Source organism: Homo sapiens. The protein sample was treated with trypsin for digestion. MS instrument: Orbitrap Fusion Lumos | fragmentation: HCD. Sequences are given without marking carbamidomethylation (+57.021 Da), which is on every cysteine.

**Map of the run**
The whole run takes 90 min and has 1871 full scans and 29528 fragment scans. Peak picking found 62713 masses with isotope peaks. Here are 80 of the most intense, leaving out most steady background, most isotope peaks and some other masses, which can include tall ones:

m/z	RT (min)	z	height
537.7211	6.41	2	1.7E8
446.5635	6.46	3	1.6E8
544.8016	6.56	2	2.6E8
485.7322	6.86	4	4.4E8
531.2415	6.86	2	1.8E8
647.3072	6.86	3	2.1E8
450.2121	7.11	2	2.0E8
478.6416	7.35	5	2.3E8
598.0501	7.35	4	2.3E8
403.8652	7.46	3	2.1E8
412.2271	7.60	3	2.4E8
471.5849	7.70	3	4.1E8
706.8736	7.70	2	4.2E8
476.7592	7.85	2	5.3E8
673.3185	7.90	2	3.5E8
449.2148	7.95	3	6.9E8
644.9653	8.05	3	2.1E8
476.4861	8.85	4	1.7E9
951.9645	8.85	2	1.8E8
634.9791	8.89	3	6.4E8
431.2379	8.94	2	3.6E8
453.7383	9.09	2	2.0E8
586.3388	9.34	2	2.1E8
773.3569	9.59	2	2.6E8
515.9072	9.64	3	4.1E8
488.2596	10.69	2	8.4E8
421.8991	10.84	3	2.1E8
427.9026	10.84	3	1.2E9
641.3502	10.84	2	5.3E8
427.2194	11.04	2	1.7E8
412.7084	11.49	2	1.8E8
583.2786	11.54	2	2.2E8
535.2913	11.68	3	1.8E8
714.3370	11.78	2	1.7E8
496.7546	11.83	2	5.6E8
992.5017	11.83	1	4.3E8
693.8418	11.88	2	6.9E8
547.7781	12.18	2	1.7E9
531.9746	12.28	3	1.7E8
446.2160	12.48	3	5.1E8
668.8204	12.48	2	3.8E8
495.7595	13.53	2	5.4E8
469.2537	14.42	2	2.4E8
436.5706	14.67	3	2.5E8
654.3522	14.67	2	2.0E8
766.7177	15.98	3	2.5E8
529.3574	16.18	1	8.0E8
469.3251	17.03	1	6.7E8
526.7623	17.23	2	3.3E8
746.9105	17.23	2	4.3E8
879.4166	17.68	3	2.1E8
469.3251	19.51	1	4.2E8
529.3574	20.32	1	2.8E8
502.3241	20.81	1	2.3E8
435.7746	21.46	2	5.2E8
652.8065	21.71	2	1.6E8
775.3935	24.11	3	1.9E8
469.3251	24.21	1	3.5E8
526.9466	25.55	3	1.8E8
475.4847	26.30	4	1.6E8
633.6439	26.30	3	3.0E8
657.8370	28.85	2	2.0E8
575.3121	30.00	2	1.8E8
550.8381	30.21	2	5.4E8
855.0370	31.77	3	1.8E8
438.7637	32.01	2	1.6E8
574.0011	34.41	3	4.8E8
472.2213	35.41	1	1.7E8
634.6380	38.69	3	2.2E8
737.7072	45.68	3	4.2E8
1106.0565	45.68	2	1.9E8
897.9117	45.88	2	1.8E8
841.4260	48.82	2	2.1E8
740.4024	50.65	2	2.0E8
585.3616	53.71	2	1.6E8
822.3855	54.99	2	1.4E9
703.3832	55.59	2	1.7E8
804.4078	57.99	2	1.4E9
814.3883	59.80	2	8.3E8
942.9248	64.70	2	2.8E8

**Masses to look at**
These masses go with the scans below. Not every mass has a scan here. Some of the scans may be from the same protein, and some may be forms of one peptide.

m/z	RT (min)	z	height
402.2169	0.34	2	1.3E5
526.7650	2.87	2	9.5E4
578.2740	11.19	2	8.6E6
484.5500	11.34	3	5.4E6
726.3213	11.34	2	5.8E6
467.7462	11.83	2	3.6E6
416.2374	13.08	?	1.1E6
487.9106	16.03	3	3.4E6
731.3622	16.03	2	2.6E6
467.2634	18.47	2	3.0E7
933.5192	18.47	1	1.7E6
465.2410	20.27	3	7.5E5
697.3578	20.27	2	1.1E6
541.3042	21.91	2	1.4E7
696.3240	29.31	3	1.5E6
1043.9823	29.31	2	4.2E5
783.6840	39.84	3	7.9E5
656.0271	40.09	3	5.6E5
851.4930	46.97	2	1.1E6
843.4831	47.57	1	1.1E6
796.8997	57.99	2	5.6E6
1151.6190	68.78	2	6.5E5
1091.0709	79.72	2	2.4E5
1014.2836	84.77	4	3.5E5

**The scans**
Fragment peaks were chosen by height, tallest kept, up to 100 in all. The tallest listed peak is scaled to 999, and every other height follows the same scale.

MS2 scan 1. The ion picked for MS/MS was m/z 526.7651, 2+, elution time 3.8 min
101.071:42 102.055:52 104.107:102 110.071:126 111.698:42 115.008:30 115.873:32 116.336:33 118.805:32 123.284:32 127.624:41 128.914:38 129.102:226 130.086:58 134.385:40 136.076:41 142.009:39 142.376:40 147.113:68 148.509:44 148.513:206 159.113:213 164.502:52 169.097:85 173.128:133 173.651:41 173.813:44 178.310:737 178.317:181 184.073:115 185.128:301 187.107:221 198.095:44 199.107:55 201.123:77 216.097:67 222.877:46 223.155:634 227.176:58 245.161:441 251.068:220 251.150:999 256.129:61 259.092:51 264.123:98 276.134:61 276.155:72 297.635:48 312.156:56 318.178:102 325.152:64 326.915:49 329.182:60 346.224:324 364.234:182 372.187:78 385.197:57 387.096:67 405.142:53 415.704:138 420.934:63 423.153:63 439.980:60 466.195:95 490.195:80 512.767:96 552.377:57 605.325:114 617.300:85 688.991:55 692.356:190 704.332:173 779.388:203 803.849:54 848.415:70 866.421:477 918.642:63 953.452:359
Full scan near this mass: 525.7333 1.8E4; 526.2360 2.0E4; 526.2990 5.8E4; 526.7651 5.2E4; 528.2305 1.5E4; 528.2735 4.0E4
First choice: VSSSSSSLGNK, firm, 99%
From: Zinc finger C2HC domain-containing protein 1A (ZC2HC1A, Q96GY0)
Fragment ions: y1-H2O (129.10) | y1-NH3 (130.09) | y1 (147.11) | a2 (159.11) | b2-H2O (169.10) | b2 (187.11) | b3-H2O (256.13) | y3 (318.18) | internal SLGN (372.19) | y6 (605.33) | y7 (692.36) | y8 (779.39) | y9-H2O (848.42) | y9 (866.42) | y10 (953.45)

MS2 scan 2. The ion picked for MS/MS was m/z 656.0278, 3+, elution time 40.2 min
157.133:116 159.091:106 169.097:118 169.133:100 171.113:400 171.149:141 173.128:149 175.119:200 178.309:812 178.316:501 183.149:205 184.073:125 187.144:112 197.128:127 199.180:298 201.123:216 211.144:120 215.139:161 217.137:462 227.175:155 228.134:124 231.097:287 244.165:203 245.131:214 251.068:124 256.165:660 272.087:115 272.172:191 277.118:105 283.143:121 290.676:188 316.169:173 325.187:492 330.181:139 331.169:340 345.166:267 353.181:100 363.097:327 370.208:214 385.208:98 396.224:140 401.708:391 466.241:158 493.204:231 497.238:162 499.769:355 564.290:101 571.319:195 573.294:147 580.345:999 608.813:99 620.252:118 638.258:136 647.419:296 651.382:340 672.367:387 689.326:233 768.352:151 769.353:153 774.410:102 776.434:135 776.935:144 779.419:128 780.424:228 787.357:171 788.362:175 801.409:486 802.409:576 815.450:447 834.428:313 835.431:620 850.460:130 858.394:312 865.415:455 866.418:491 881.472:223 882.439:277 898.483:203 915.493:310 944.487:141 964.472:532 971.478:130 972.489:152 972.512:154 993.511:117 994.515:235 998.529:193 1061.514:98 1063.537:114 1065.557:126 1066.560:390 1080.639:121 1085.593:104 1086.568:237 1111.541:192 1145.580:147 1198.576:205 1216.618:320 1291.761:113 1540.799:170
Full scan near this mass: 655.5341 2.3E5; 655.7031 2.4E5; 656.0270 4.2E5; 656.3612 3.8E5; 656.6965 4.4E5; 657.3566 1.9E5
First choice: no peptide assigned

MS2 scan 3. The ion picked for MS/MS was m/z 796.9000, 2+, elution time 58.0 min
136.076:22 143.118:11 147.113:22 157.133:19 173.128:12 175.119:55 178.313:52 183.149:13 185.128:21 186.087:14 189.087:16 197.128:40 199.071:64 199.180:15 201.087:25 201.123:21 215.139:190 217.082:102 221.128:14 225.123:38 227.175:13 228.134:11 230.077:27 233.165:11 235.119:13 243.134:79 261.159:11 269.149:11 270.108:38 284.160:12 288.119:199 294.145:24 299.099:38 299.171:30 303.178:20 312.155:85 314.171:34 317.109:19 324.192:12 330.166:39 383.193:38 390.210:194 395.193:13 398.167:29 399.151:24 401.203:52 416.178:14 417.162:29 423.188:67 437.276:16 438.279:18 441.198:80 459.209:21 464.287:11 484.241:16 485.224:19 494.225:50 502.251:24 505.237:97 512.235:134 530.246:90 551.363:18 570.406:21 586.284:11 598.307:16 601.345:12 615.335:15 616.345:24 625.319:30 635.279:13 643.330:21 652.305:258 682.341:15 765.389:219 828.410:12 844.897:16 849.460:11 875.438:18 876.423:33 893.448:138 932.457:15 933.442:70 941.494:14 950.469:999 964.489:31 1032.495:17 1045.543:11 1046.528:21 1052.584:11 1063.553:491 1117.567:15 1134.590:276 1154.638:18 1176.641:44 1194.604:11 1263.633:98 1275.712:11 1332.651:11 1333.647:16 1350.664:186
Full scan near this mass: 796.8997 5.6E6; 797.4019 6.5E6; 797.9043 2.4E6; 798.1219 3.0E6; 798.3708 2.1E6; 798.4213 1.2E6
First choice: ELSEALGQIFDSQR, firm, 99%
From: Galectin-3-binding protein (LGALS3BP, Q08380)
Fragment ions: internal AL-CO (157.13) | internal LS-CO (173.13) | y1 (175.12) | internal AL (185.13) | internal GQ (186.09) | internal SE-CO (189.09) | internal SE-H2O (199.07) | internal EA (201.09) | internal LS (201.12) | a2 (215.14) | internal SE (217.08) | b2-H2O (225.12) | internal IF-CO (233.17) | b2 (243.13) | internal IF (261.16) | internal SEA-H2O (270.11) | internal SEA (288.12) | internal LGQ (299.17) | y2 (303.18) | b3-H2O (312.16) | internal EAL (314.17) | b3 (330.17) | y3 (390.21) | internal LSEA (401.20) | b4-H2O (441.20) | b4 (459.21) | a5 (502.25) | y4 (505.24) | b5-H2O (512.24) | b5 (530.25) | a6 (615.34) | b6-H2O (625.32) | y5-NH3 (635.28) | b6 (643.33) | y5 (652.31) | b7-H2O (682.34) | y6 (765.39) | b8 (828.41) | y7-H2O (875.44) | y7-NH3 (876.42) | y7 (893.45) | y8-H2O (932.46) | y8-NH3 (933.44) | b9 (941.49) | y8 (950.47) | y9-H2O (1045.54) | y9-NH3 (1046.53) | y9 (1063.55) | y10-NH3 (1117.57) | y10 (1134.59) | y11 (1263.63) | y12-H2O (1332.65) | y12-NH3 (1333.65) | y12 (1350.66)

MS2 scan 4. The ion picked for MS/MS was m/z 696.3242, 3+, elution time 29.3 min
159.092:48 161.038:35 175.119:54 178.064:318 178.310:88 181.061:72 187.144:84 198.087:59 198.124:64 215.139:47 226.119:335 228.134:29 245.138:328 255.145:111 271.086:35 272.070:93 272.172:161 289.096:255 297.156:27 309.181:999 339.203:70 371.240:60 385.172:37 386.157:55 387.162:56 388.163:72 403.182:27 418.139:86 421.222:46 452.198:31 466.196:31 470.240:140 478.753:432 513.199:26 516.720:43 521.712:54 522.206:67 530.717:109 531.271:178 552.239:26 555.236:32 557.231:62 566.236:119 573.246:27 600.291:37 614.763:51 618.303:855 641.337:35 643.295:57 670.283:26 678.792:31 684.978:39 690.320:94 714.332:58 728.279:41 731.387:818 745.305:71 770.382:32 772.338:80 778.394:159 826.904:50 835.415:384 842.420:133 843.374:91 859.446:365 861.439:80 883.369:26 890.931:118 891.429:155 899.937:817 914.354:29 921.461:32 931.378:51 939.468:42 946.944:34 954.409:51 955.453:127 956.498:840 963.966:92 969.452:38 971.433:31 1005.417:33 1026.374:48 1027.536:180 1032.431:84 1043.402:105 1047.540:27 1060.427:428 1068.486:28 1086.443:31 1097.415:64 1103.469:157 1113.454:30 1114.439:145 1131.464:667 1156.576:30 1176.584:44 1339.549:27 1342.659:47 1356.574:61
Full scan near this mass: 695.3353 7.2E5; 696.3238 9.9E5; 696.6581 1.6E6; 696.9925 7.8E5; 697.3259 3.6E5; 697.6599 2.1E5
First choice: CQENGRWEAPQISCVPR, firm, 99%
From: Brevican core protein (BCAN, Q96GW7)
Fragment ions: imm(W) (159.09) | y1 (175.12) | internal PQ-CO (198.12) | internal PQ (226.12) | y2-NH3 (255.15) | b2-H2O (271.09) | b2-NH3 (272.07) | y2 (272.17) | b2 (289.10) | internal APQ (297.16) | internal PQI (339.20) | y3 (371.24) | b3 (418.14) | y7-H2O(2+) (421.22) | b7(2+) (466.20) | y8-NH3(2+) (470.24) | y8(2+) (478.75) | b8-H2O(2+) (521.71) | b8-NH3(2+) (522.21) | b8(2+) (530.72) | y4 (531.27) | b9-H2O(2+) (557.23) | b9(2+) (566.24) | y5-H2O (600.29) | b10(2+) (614.76) | y5 (618.30) | b11-NH3(2+) (670.28) | b11(2+) (678.79) | prec-H2O(3+) (690.32) | b6-NH3 (728.28) | y6 (731.39) | b6 (745.31) | y13(2+) (778.39) | y14-NH3(2+) (826.90) | y14(2+) (835.42) | y7-NH3 (842.42) | y7 (859.45) | y15-H2O(2+) (890.93) | y15-NH3(2+) (891.43) | y15(2+) (899.94) | b7-NH3 (914.35) | b7 (931.38) | y8-NH3 (939.47) | y16-NH3(2+) (955.45) | y8 (956.50) | y16(2+) (963.97) | y9 (1027.54) | a8 (1032.43) | b8-NH3 (1043.40) | b8 (1060.43) | a9 (1103.47) | b9-H2O (1113.45) | b9-NH3 (1114.44) | b9 (1131.46) | y10 (1156.58) | b11-NH3 (1339.55) | y11 (1342.66) | b11 (1356.57)

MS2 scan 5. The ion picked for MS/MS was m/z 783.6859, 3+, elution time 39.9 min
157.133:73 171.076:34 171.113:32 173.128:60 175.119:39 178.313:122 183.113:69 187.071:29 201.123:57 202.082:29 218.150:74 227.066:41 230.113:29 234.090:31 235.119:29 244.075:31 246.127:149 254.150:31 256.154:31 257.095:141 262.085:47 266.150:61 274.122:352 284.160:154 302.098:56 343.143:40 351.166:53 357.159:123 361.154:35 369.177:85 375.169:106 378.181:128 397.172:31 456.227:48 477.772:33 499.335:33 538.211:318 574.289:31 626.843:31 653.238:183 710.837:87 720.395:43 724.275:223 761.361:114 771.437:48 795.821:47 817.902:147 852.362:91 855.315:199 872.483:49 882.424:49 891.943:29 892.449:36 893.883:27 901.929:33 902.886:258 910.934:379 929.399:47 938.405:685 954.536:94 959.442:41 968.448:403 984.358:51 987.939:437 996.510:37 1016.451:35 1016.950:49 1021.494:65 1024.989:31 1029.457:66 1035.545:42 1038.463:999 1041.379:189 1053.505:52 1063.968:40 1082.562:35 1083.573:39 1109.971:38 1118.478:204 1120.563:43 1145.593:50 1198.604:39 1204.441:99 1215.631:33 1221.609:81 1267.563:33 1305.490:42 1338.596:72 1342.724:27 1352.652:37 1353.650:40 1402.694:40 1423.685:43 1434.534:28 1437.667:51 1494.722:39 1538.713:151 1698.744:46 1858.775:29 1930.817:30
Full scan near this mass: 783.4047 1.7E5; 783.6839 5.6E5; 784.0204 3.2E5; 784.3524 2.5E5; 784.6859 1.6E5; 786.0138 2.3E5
First choice: LCTVATLRETYGEMADCCAK, firm, 99%
From: Albumin (ALB, P02768)
Fragment ions: internal VA (171.11) | internal GE (187.07) | y2-NH3 (201.12) | y2 (218.15) | internal CT-CO (234.09) | internal CT-H2O (244.08) | a2 (246.13) | internal CT (262.09) | b2 (274.12) | b3-H2O (357.16) | y3-NH3 (361.15) | b3 (375.17) | y3 (378.18) | b4-H2O (456.23) | y4 (538.21) | y5 (653.24) | y6 (724.28) | y13(2+) (795.82) | y14(2+) (852.36) | y7 (855.32) | y15-H2O(2+) (893.88) | y15(2+) (902.89) | y16-H2O(2+) (929.40) | y16(2+) (938.41) | y8 (984.36) | y17(2+) (987.94) | y18-H2O(2+) (1029.46) | y18(2+) (1038.46) | y9 (1041.38) | y19-NH3(2+) (1109.97) | y19(2+) (1118.48) | b10 (1145.59) | y10 (1204.44) | y11 (1305.49) | y12 (1434.53) | b13 (1494.72) | y16-NH3 (1858.78)

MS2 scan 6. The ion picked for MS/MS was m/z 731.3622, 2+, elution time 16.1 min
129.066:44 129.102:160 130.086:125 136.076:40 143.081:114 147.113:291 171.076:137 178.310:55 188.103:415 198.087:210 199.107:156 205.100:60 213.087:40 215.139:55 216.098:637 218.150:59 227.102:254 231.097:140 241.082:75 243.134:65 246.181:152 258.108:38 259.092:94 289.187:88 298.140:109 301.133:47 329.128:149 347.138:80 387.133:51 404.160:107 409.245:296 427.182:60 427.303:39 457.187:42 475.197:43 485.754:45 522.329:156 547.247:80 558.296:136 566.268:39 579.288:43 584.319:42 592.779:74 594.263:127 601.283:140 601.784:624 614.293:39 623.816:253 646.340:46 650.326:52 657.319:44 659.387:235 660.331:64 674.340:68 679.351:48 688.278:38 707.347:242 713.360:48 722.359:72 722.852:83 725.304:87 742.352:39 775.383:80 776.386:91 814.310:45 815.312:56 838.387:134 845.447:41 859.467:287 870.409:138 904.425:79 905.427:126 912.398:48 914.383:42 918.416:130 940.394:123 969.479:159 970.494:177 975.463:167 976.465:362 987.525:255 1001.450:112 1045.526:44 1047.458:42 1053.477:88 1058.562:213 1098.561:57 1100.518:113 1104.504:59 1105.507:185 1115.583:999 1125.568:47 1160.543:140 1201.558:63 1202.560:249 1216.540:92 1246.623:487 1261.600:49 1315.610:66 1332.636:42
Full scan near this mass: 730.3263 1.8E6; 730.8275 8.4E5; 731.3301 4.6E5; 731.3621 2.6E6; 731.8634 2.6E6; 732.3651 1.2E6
First choice: NTMGAQEAHIYVK, firm, 99%
From: Opalin (OPALIN, Q96PE5)
Fragment ions: internal GA (129.07) | y1-H2O (129.10) | y1-NH3 (130.09) | imm(Y) (136.08) | y1 (147.11) | a2 (188.10) | b2-H2O (198.09) | b2 (216.10) | y2 (246.18) | internal QE (258.11) | b3-H2O (329.13) | b3 (347.14) | b4-NH3 (387.13) | b4 (404.16) | y3 (409.25) | b5-H2O (457.19) | b5 (475.20) | y8-NH3(2+) (485.75) | y4 (522.33) | y10(2+) (558.30) | y11(2+) (623.82) | y5 (659.39) | y12(2+) (674.34) | prec-H2O(2+) (722.36) | prec-NH3(2+) (722.85) | y7 (859.47) | a9 (912.40) | b9 (940.39) | y8-NH3 (970.49) | y8 (987.53) | b10 (1053.48) | y9 (1058.56) | y10-NH3 (1098.56) | y10 (1115.58) | b11 (1216.54) | y11 (1246.62) | b12 (1315.61)

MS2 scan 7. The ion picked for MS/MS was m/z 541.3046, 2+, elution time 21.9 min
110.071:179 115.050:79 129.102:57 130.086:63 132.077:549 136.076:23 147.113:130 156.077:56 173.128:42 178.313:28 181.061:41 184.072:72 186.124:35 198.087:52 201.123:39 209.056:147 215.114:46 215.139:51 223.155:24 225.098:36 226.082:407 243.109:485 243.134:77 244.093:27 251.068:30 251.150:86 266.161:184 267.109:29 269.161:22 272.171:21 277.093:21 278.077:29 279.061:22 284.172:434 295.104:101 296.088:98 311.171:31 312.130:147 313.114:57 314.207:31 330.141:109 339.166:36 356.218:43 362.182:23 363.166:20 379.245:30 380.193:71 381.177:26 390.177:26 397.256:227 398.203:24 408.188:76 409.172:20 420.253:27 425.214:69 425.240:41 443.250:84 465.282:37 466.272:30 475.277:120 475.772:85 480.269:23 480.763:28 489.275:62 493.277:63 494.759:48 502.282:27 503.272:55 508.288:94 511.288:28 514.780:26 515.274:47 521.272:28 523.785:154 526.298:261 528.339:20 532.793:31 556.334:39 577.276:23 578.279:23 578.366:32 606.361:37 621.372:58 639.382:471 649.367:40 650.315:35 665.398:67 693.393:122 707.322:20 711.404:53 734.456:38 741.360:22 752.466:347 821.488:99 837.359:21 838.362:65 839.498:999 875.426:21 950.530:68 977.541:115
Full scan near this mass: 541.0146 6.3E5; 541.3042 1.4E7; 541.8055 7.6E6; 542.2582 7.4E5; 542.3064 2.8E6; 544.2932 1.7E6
First choice: NQEVHTLIK, tentative, 50%; alternatively something unlisted, tentative, 50%
From: Pseudouridylate synthase PUS7L (PUS7L, Q9H0K6), if the peptide is right
Fragment ions: imm(H) (110.07) | y1-H2O (129.10) | y1-NH3 (130.09) | y1 (147.11) | a2 (215.11) | b2-H2O (225.10) | b2-NH3 (226.08) | b2 (243.11) | y7(2+) (420.25) | internal HTLI (465.28) | y8-H2O(2+) (475.28) | y8-NH3(2+) (475.77) | prec-NH3(2+) (532.79) | y7-H2O (821.49) | y7 (839.50) | y8-NH3 (950.53)

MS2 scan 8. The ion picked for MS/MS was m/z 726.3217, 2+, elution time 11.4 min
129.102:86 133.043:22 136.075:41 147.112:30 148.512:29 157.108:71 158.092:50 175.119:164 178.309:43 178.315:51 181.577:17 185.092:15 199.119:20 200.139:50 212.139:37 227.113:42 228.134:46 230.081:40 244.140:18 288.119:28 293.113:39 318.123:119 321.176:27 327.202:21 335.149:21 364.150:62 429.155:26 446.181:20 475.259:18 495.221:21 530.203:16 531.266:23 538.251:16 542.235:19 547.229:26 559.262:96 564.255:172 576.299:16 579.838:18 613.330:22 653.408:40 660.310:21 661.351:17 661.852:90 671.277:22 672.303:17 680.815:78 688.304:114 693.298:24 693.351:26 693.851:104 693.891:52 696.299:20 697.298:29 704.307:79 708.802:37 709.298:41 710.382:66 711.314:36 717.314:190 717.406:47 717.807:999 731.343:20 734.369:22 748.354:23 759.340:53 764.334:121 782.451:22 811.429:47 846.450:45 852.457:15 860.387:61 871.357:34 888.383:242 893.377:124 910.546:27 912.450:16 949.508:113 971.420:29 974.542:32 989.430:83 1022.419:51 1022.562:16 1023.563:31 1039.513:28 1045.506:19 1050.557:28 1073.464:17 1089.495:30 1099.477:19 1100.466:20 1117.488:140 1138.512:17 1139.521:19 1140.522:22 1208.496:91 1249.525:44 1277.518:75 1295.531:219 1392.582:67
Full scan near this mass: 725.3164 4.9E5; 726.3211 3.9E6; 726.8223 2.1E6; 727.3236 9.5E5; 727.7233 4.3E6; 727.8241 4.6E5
First choice: RSWEEAETQCR, firm, 99%
From: Brevican core protein (BCAN, Q96GW7)
Fragment ions: imm(C(cam)) (133.04) | y1-H2O (157.11) | y1-NH3 (158.09) | y1 (175.12) | b2-NH3 (227.11) | b2 (244.14) | y2-NH3 (318.12) | y2 (335.15) | y3-NH3 (446.18) | b8(2+) (495.22) | a4 (531.27) | b4-NH3 (542.24) | y4-NH3 (547.23) | b4 (559.26) | y4 (564.26) | a5 (660.31) | b5-NH3 (671.28) | b5 (688.30) | y5 (693.30) | prec-H2O(2+) (717.31) | prec-NH3(2+) (717.81) | a6 (731.34) | b6 (759.34) | y6 (764.33) | a7 (860.39) | b7-NH3 (871.36) | b7 (888.38) | y7 (893.38) | b8-H2O (971.42) | b8 (989.43) | y8 (1022.42) | a9 (1089.50) | b9-H2O (1099.48) | b9-NH3 (1100.47) | b9 (1117.49) | y9 (1208.50) | a10 (1249.53) | b10 (1277.52) | y10 (1295.53)

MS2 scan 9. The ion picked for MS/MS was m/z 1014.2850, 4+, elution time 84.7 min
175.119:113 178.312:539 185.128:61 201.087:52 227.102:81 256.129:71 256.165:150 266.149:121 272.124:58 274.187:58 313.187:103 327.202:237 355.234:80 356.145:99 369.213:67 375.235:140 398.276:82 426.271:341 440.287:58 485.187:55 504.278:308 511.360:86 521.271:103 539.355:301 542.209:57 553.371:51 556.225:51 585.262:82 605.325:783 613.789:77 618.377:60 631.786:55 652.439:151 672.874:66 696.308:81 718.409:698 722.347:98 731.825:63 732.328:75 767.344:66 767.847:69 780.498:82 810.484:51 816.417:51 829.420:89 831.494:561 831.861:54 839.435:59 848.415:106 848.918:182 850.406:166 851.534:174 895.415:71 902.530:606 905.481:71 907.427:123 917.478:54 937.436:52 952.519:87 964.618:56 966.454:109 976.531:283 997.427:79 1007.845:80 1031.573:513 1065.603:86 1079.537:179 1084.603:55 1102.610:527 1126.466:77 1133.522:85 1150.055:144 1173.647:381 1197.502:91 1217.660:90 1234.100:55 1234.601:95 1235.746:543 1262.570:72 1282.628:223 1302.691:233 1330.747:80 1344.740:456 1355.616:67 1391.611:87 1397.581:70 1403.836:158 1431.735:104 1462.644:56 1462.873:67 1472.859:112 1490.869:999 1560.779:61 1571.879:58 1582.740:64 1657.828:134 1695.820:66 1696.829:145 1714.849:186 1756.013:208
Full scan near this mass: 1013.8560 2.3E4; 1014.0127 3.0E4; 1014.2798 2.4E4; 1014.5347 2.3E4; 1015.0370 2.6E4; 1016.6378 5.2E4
First choice: ALAAVLLQALDRPASPPAPSGSQQGPEEEAAEALLTETVR, firm, 99%
From: Neurosecretory protein VGF (VGF, O15240)
Fragment ions: y1 (175.12) | b2 (185.13) | internal EA (201.09) | internal PE (227.10) | internal PAS (256.13) | b3 (256.17) | internal PPA (266.15) | internal EAA (272.12) | y2 (274.19) | internal LQA (313.19) | b4 (327.20) | internal LLQ (355.23) | internal PEE (356.15) | y3 (375.24) | a5 (398.28) | b5 (426.27) | internal PEEE (485.19) | y4 (504.28) | a6 (511.36) | internal PASPPA (521.27) | b6 (539.36) | internal PEEEA (556.23) | internal PSGSQQ (585.26) | y5 (605.33) | b12(2+) (618.38) | b7 (652.44) | y6 (718.41) | b8 (780.50) | y15(2+) (829.42) | y7 (831.49) | y16-H2O(2+) (848.92) | b9 (851.53) | y8 (902.53) | b10 (964.62) | y9 (1031.57) | y10-H2O (1084.60) | y10 (1102.61) | y22(2+) (1150.06) | y11 (1173.65) | y24(2+) (1234.10) | y24(2+) iso1 (1234.60) | b12 (1235.75) | y25(2+) (1282.63) | y12 (1302.69) | b14 (1403.84) | y13 (1431.74) | a15 (1462.87) | b15-H2O (1472.86) | b15 (1490.87) | y14 (1560.78) | y15 (1657.83) | y16-H2O (1696.83) | y16 (1714.85) | b18 (1756.01)

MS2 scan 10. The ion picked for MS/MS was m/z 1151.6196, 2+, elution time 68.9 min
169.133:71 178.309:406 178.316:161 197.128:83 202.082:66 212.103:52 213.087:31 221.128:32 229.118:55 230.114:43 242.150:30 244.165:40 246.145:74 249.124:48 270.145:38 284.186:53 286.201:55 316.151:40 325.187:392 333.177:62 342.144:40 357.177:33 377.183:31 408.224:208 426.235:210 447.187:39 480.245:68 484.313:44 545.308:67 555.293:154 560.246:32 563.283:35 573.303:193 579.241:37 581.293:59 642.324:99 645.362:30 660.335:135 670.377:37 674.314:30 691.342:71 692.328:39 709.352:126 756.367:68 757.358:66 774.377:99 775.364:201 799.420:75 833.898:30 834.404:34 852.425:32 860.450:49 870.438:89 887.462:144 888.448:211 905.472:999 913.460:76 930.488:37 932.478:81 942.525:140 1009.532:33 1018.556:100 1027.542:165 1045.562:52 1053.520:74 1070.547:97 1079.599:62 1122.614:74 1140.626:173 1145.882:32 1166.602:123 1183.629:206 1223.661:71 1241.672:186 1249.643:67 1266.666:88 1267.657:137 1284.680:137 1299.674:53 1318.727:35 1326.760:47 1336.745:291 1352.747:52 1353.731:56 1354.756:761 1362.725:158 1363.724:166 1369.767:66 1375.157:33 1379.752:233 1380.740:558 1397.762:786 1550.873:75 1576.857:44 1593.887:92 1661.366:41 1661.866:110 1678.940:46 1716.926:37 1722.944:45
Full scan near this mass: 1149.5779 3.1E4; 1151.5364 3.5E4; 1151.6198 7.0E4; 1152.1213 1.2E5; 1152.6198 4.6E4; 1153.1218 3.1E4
First choice: no reliable match

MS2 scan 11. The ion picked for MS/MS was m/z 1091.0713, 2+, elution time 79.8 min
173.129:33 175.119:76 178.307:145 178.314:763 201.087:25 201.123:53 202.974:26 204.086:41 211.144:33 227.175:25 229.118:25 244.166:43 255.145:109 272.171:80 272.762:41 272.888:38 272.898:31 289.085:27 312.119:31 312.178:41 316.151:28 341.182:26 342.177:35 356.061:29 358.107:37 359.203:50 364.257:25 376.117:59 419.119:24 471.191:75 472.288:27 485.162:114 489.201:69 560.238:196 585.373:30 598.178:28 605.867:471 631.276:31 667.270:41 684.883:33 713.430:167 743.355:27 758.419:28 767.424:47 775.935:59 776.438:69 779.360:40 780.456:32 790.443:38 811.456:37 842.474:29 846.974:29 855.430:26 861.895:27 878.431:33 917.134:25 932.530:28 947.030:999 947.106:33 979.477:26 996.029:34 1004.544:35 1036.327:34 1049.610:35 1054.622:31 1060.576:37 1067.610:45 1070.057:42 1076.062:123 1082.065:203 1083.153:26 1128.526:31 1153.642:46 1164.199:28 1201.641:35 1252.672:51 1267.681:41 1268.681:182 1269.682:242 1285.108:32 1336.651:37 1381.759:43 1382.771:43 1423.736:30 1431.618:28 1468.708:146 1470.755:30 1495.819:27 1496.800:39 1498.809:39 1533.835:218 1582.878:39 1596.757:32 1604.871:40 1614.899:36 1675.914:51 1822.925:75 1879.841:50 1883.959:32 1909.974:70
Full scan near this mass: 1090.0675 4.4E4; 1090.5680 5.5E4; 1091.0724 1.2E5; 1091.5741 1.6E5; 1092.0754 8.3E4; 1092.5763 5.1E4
First choice: [+42.0106]-MDSLAAPQDRLVEQLLSPR, firm, 99%
From: Isoform 2 of Septin-5 (SEPTIN5, Q99719-2)
Fragment ions: internal SL-CO (173.13) | y1 (175.12) | internal SL (201.12) | internal LL (227.18) | internal VE (229.12) | y2-NH3 (255.15) | y2 (272.17) | b2 (289.09) | internal DSL (316.15) | y3-NH3 (342.18) | b3-H2O (358.11) | y3 (359.20) | b3 (376.12) | b4-H2O (471.19) | y4 (472.29) | b4 (489.20) | b5 (560.24) | y5 (585.37) | y10(2+) (605.87) | b6 (631.28) | y6 (713.43) | y13-NH3(2+) (767.42) | y13(2+) (775.94) | y13(2+) iso1 (776.44) | y14(2+) (811.46) | y7 (842.47) | y15(2+) (846.97) | b15(2+) (855.43) | y17(2+) (947.03) | y18-NH3(2+) (996.03) | y18(2+) (1004.54) | y9 (1054.62) | prec-H2O(2+) (1082.07) | b13 (1468.71) | y13-NH3 (1533.84) | b14 (1596.76) | y14-NH3 (1604.87) | y15-NH3 (1675.91) | b16 (1822.93) | b17 (1909.97)

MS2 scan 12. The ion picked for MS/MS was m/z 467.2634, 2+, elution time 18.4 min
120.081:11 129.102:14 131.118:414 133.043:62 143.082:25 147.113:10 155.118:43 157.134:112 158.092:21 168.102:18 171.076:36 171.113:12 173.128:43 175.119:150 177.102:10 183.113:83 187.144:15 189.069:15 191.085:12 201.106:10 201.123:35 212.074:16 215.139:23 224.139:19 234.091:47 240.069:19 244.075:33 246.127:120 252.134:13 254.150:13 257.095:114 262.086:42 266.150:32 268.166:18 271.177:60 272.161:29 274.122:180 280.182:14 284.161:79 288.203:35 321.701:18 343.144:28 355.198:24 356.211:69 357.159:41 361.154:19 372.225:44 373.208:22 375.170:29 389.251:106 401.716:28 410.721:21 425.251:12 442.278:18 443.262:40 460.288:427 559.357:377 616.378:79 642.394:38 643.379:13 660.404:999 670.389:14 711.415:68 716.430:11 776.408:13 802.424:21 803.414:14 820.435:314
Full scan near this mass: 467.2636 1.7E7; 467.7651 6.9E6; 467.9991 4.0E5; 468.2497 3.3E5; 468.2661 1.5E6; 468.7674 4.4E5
Against scan 5, this peptide measures about 1415.52 Da lighter. Recurring here: scan 5's b2 and b3. Moved by the same mass, divided by the ion's charge: scan 5's y17(2+) to 280.18 (y5(2+) here), y19(2+) to 410.72 (y7(2+) here).
First choice: LCTVATLR, firm, 99%
From: Albumin (ALB, P02768)
Fragment ions: imm(C(cam)) (133.04) | y1-NH3 (158.09) | internal VA (171.11) | internal TV-CO (173.13) | y1 (175.12) | internal TV-H2O (183.11) | internal TL-CO (187.14) | internal TV (201.12) | internal TL (215.14) | internal CT-CO (234.09) | internal CT-H2O (244.08) | a2 (246.13) | internal TVA-H2O (254.15) | internal CT (262.09) | y2-NH3 (271.18) | internal TVA (272.16) | b2 (274.12) | y5(2+) (280.18) | y2 (288.20) | y6-H2O(2+) (321.70) | internal CTV-H2O (343.14) | b3-H2O (357.16) | internal CTV (361.15) | y3-NH3 (372.23) | internal TVAT (373.21) | b3 (375.17) | y3 (389.25) | y7-H2O(2+) (401.72) | y7(2+) (410.72) | y4-H2O (442.28) | y4-NH3 (443.26) | y4 (460.29) | y5 (559.36) | y6-H2O (642.39) | y6-NH3 (643.38) | y6 (660.40) | y7-H2O (802.42) | y7-NH3 (803.41) | y7 (820.44)

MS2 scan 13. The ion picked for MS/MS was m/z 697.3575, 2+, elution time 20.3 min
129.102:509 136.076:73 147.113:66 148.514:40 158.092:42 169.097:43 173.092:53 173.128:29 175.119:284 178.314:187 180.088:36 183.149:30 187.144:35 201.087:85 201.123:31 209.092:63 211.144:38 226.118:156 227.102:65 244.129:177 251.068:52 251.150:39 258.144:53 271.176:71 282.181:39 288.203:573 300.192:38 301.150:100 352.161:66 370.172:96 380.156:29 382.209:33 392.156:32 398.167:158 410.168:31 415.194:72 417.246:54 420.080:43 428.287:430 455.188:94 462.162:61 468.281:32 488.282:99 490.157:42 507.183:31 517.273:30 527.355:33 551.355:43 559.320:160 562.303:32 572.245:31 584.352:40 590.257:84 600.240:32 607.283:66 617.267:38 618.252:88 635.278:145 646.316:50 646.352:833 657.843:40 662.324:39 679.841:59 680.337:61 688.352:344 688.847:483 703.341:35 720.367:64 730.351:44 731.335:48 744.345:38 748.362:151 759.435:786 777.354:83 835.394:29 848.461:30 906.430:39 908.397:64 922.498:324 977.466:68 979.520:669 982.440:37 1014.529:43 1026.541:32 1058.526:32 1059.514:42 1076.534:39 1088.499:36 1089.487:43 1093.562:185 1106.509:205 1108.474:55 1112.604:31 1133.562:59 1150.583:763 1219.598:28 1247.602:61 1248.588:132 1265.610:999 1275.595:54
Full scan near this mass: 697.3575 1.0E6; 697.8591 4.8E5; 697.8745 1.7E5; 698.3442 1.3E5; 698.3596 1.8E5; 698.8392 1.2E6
First choice: KDGNGYISAAELR, firm, 99%
From: Calmodulin-1 (CALM1, P0DP23)
Fragment ions: imm(Y) (136.08) | y1-NH3 (158.09) | internal AE-CO (173.09) | internal IS-CO (173.13) | y1 (175.12) | internal AE (201.09) | internal IS (201.12) | b2-H2O (226.12) | b2-NH3 (227.10) | b2 (244.13) | y2-NH3 (271.18) | y2 (288.20) | b3 (301.15) | internal GNGY (392.16) | b4-NH3 (398.17) | b4 (415.19) | y3 (417.25) | b5-NH3 (455.19) | y4 (488.28) | y5 (559.32) | a6 (607.28) | b6-H2O (617.27) | b6-NH3 (618.25) | b6 (635.28) | y6 (646.35) | prec-H2O(2+) (688.35) | prec-NH3(2+) (688.85) | a7 (720.37) | b7-H2O (730.35) | b7-NH3 (731.34) | b7 (748.36) | y7 (759.44) | b8 (835.39) | b9 (906.43) | y8 (922.50) | b10 (977.47) | y9 (979.52) | y10-NH3 (1076.53) | b11-H2O (1088.50) | b11-NH3 (1089.49) | y10 (1093.56) | b11 (1106.51) | y11-NH3 (1133.56) | y11 (1150.58) | b12 (1219.60) | y12-H2O (1247.60) | y12-NH3 (1248.59) | y12 (1265.61)

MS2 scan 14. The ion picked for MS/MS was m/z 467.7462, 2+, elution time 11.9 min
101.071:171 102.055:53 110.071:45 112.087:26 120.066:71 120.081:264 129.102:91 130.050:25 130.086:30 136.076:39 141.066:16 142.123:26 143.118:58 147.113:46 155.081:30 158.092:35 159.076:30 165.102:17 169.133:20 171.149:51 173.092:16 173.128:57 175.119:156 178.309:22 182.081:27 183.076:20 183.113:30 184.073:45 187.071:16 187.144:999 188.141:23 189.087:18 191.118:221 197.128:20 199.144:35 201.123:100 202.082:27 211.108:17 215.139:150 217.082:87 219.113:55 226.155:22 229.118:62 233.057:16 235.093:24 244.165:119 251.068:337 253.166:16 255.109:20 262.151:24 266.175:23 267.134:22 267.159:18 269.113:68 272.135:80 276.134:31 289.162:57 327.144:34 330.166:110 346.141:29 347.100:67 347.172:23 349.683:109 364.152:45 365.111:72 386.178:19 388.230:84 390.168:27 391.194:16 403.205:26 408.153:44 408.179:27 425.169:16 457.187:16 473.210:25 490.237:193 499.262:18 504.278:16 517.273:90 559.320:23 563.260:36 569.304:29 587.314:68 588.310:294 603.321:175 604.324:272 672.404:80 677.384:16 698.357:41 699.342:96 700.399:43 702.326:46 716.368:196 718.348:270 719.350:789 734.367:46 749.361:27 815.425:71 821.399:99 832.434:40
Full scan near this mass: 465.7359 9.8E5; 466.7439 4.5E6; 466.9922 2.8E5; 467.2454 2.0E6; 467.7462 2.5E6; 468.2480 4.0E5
First choice: ISETLESR, firm, 99%
From: Girdin (CCDC88A, Q3V6T2)
Fragment ions: imm(E) (102.06) | imm(R-NH3) (112.09) | y1-NH3 (158.09) | a2 (173.13) | y1 (175.12) | b2-H2O (183.11) | b2 (201.12) | y2 (262.15) | b3 (330.17) | y3 (391.19) | y4 (504.28) | y5-H2O (587.31) | y6 (734.37) | y7 (821.40)
Another precursor seems to contribute: TLDISNNR [z=2] - b2 (215.14) | y2 (289.16) | y3 (403.21) | y4 (490.24) | y5 (603.32) | y6 (718.35)

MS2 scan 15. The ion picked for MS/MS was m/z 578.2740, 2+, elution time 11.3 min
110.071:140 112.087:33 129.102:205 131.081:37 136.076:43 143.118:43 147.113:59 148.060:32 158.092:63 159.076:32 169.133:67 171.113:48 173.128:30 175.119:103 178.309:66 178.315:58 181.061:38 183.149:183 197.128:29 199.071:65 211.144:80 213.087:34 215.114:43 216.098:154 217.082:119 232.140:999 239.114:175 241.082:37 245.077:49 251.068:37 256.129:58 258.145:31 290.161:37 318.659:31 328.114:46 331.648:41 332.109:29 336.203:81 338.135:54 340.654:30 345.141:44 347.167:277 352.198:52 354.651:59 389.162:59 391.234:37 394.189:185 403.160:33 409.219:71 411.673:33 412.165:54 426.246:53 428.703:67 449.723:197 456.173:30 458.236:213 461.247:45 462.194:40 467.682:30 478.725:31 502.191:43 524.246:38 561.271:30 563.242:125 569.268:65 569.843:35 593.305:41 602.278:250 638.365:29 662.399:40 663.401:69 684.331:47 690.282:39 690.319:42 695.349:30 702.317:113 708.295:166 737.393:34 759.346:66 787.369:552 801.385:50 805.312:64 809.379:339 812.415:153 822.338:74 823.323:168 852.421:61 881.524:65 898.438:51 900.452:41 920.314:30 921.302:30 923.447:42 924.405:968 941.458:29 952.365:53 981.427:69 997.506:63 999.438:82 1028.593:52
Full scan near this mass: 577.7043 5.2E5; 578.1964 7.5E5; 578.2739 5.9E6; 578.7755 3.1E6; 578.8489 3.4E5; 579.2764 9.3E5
First choice: [-17.0265]-QEPVRTDDGR, firm, 99%
From: Rho-related GTP-binding protein RhoB (RHOB, P62745)
Fragment ions: imm(R-NH3) (112.09) | y1-NH3 (158.09) | internal PV-CO (169.13) | y1 (175.12) | internal PV (197.13) | internal TD-H2O (199.07) | a2 (213.09) | y2-NH3 (215.11) | internal TD (217.08) | y2 (232.14) | b2 (241.08) | internal TDD (332.11) | b3 (338.14) | y3 (347.17) | y8-NH3(2+) (449.72) | y8(2+) (458.24) | y4 (462.19) | y5 (563.24) | prec-H2O(2+) (569.27) | b5 (593.31) | internal PVRTDD (684.33) | y6-NH3 (702.32) | y7-NH3 (801.39) | b7 (809.38) | y8-NH3 (898.44) | b8 (924.41) | b9 (981.43)

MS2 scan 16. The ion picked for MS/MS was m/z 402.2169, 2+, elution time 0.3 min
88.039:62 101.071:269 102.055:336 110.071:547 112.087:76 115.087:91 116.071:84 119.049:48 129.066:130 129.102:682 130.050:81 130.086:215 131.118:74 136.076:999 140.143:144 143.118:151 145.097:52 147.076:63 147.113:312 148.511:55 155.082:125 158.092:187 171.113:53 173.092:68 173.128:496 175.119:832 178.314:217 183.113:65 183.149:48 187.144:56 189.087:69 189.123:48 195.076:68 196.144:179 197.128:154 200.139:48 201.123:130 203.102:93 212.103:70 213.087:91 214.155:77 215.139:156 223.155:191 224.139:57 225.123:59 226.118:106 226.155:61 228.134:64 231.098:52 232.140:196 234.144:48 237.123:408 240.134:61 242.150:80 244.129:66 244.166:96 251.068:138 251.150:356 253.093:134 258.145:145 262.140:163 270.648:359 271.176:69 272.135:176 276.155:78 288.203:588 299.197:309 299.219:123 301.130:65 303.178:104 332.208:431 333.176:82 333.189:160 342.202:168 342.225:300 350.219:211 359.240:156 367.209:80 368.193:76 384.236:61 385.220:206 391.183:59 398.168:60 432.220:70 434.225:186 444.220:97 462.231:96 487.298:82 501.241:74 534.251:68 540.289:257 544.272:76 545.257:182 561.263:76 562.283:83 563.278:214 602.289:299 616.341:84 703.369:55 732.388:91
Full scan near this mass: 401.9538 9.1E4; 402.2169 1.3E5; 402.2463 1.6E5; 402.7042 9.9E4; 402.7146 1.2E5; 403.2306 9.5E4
First choice: AGLQTADK, good, 90%
From: Arf-GAP domain and FG repeat-containing protein 1 (AGFG1, P52594)
Fragment ions: imm(D) (88.04) | a2 (101.07) | b2 (129.07) | y1-H2O (129.10) | y1-NH3 (130.09) | y1 (147.11) | a3 (214.16) | b3-H2O (224.14) | b3 (242.15) | y2-H2O (244.13) | y2 (262.14) | y3 (333.18) | y4 (434.23) | y5-H2O (544.27) | y5-NH3 (545.26) | y5 (562.28) | y7 (732.39)

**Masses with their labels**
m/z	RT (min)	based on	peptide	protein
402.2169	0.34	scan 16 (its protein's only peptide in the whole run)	AGLQTADK	AGFG1 (rests on one peptide)
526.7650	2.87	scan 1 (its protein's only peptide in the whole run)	VSSSSSSLGNK	ZC2HC1A (rests on one peptide)
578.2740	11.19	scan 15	[-17.0265]-QEPVRTDDGR	RHOB
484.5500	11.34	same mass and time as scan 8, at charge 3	RSWEEAETQCR	BCAN
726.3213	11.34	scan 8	RSWEEAETQCR	BCAN
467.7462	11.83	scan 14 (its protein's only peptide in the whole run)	ISETLESR	CCDC88A (rests on one peptide)
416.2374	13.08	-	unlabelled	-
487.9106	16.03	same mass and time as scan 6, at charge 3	NTMGAQEAHIYVK	OPALIN
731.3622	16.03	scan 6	NTMGAQEAHIYVK	OPALIN
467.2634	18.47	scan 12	LCTVATLR	ALB
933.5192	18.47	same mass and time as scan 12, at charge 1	LCTVATLR	ALB
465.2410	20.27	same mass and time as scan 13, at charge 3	KDGNGYISAAELR	CALM1
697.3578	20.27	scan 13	KDGNGYISAAELR	CALM1
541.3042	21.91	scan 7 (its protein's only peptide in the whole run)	NQEVHTLIK (uncertain)	PUS7L, if the peptide is right (rests on one peptide)
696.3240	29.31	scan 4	CQENGRWEAPQISCVPR	BCAN
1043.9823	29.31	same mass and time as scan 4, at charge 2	CQENGRWEAPQISCVPR	BCAN
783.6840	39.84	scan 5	LCTVATLRETYGEMADCCAK	ALB
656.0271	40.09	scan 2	unlabelled	-
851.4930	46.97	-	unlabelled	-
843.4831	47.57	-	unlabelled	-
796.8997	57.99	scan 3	ELSEALGQIFDSQR	LGALS3BP
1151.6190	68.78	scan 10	unlabelled	-
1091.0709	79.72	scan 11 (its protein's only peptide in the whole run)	[+42.0106]-MDSLAAPQDRLVEQLLSPR	SEPTIN5 (rests on one peptide)
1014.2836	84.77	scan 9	ALAAVLLQALDRPASPPAPSGSQQGPEEEAAEALLTETVR	VGF

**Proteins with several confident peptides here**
- Scans 4 and 8: 2 peptides of Brevican core protein (BCAN, Q96GW7). These scans cover residues 707-717 and 858-874 of its 911 residues.
- Scans 5 and 12: 2 peptides of Albumin (ALB, P02768). These scans cover residues 98-117 of its 609 residues.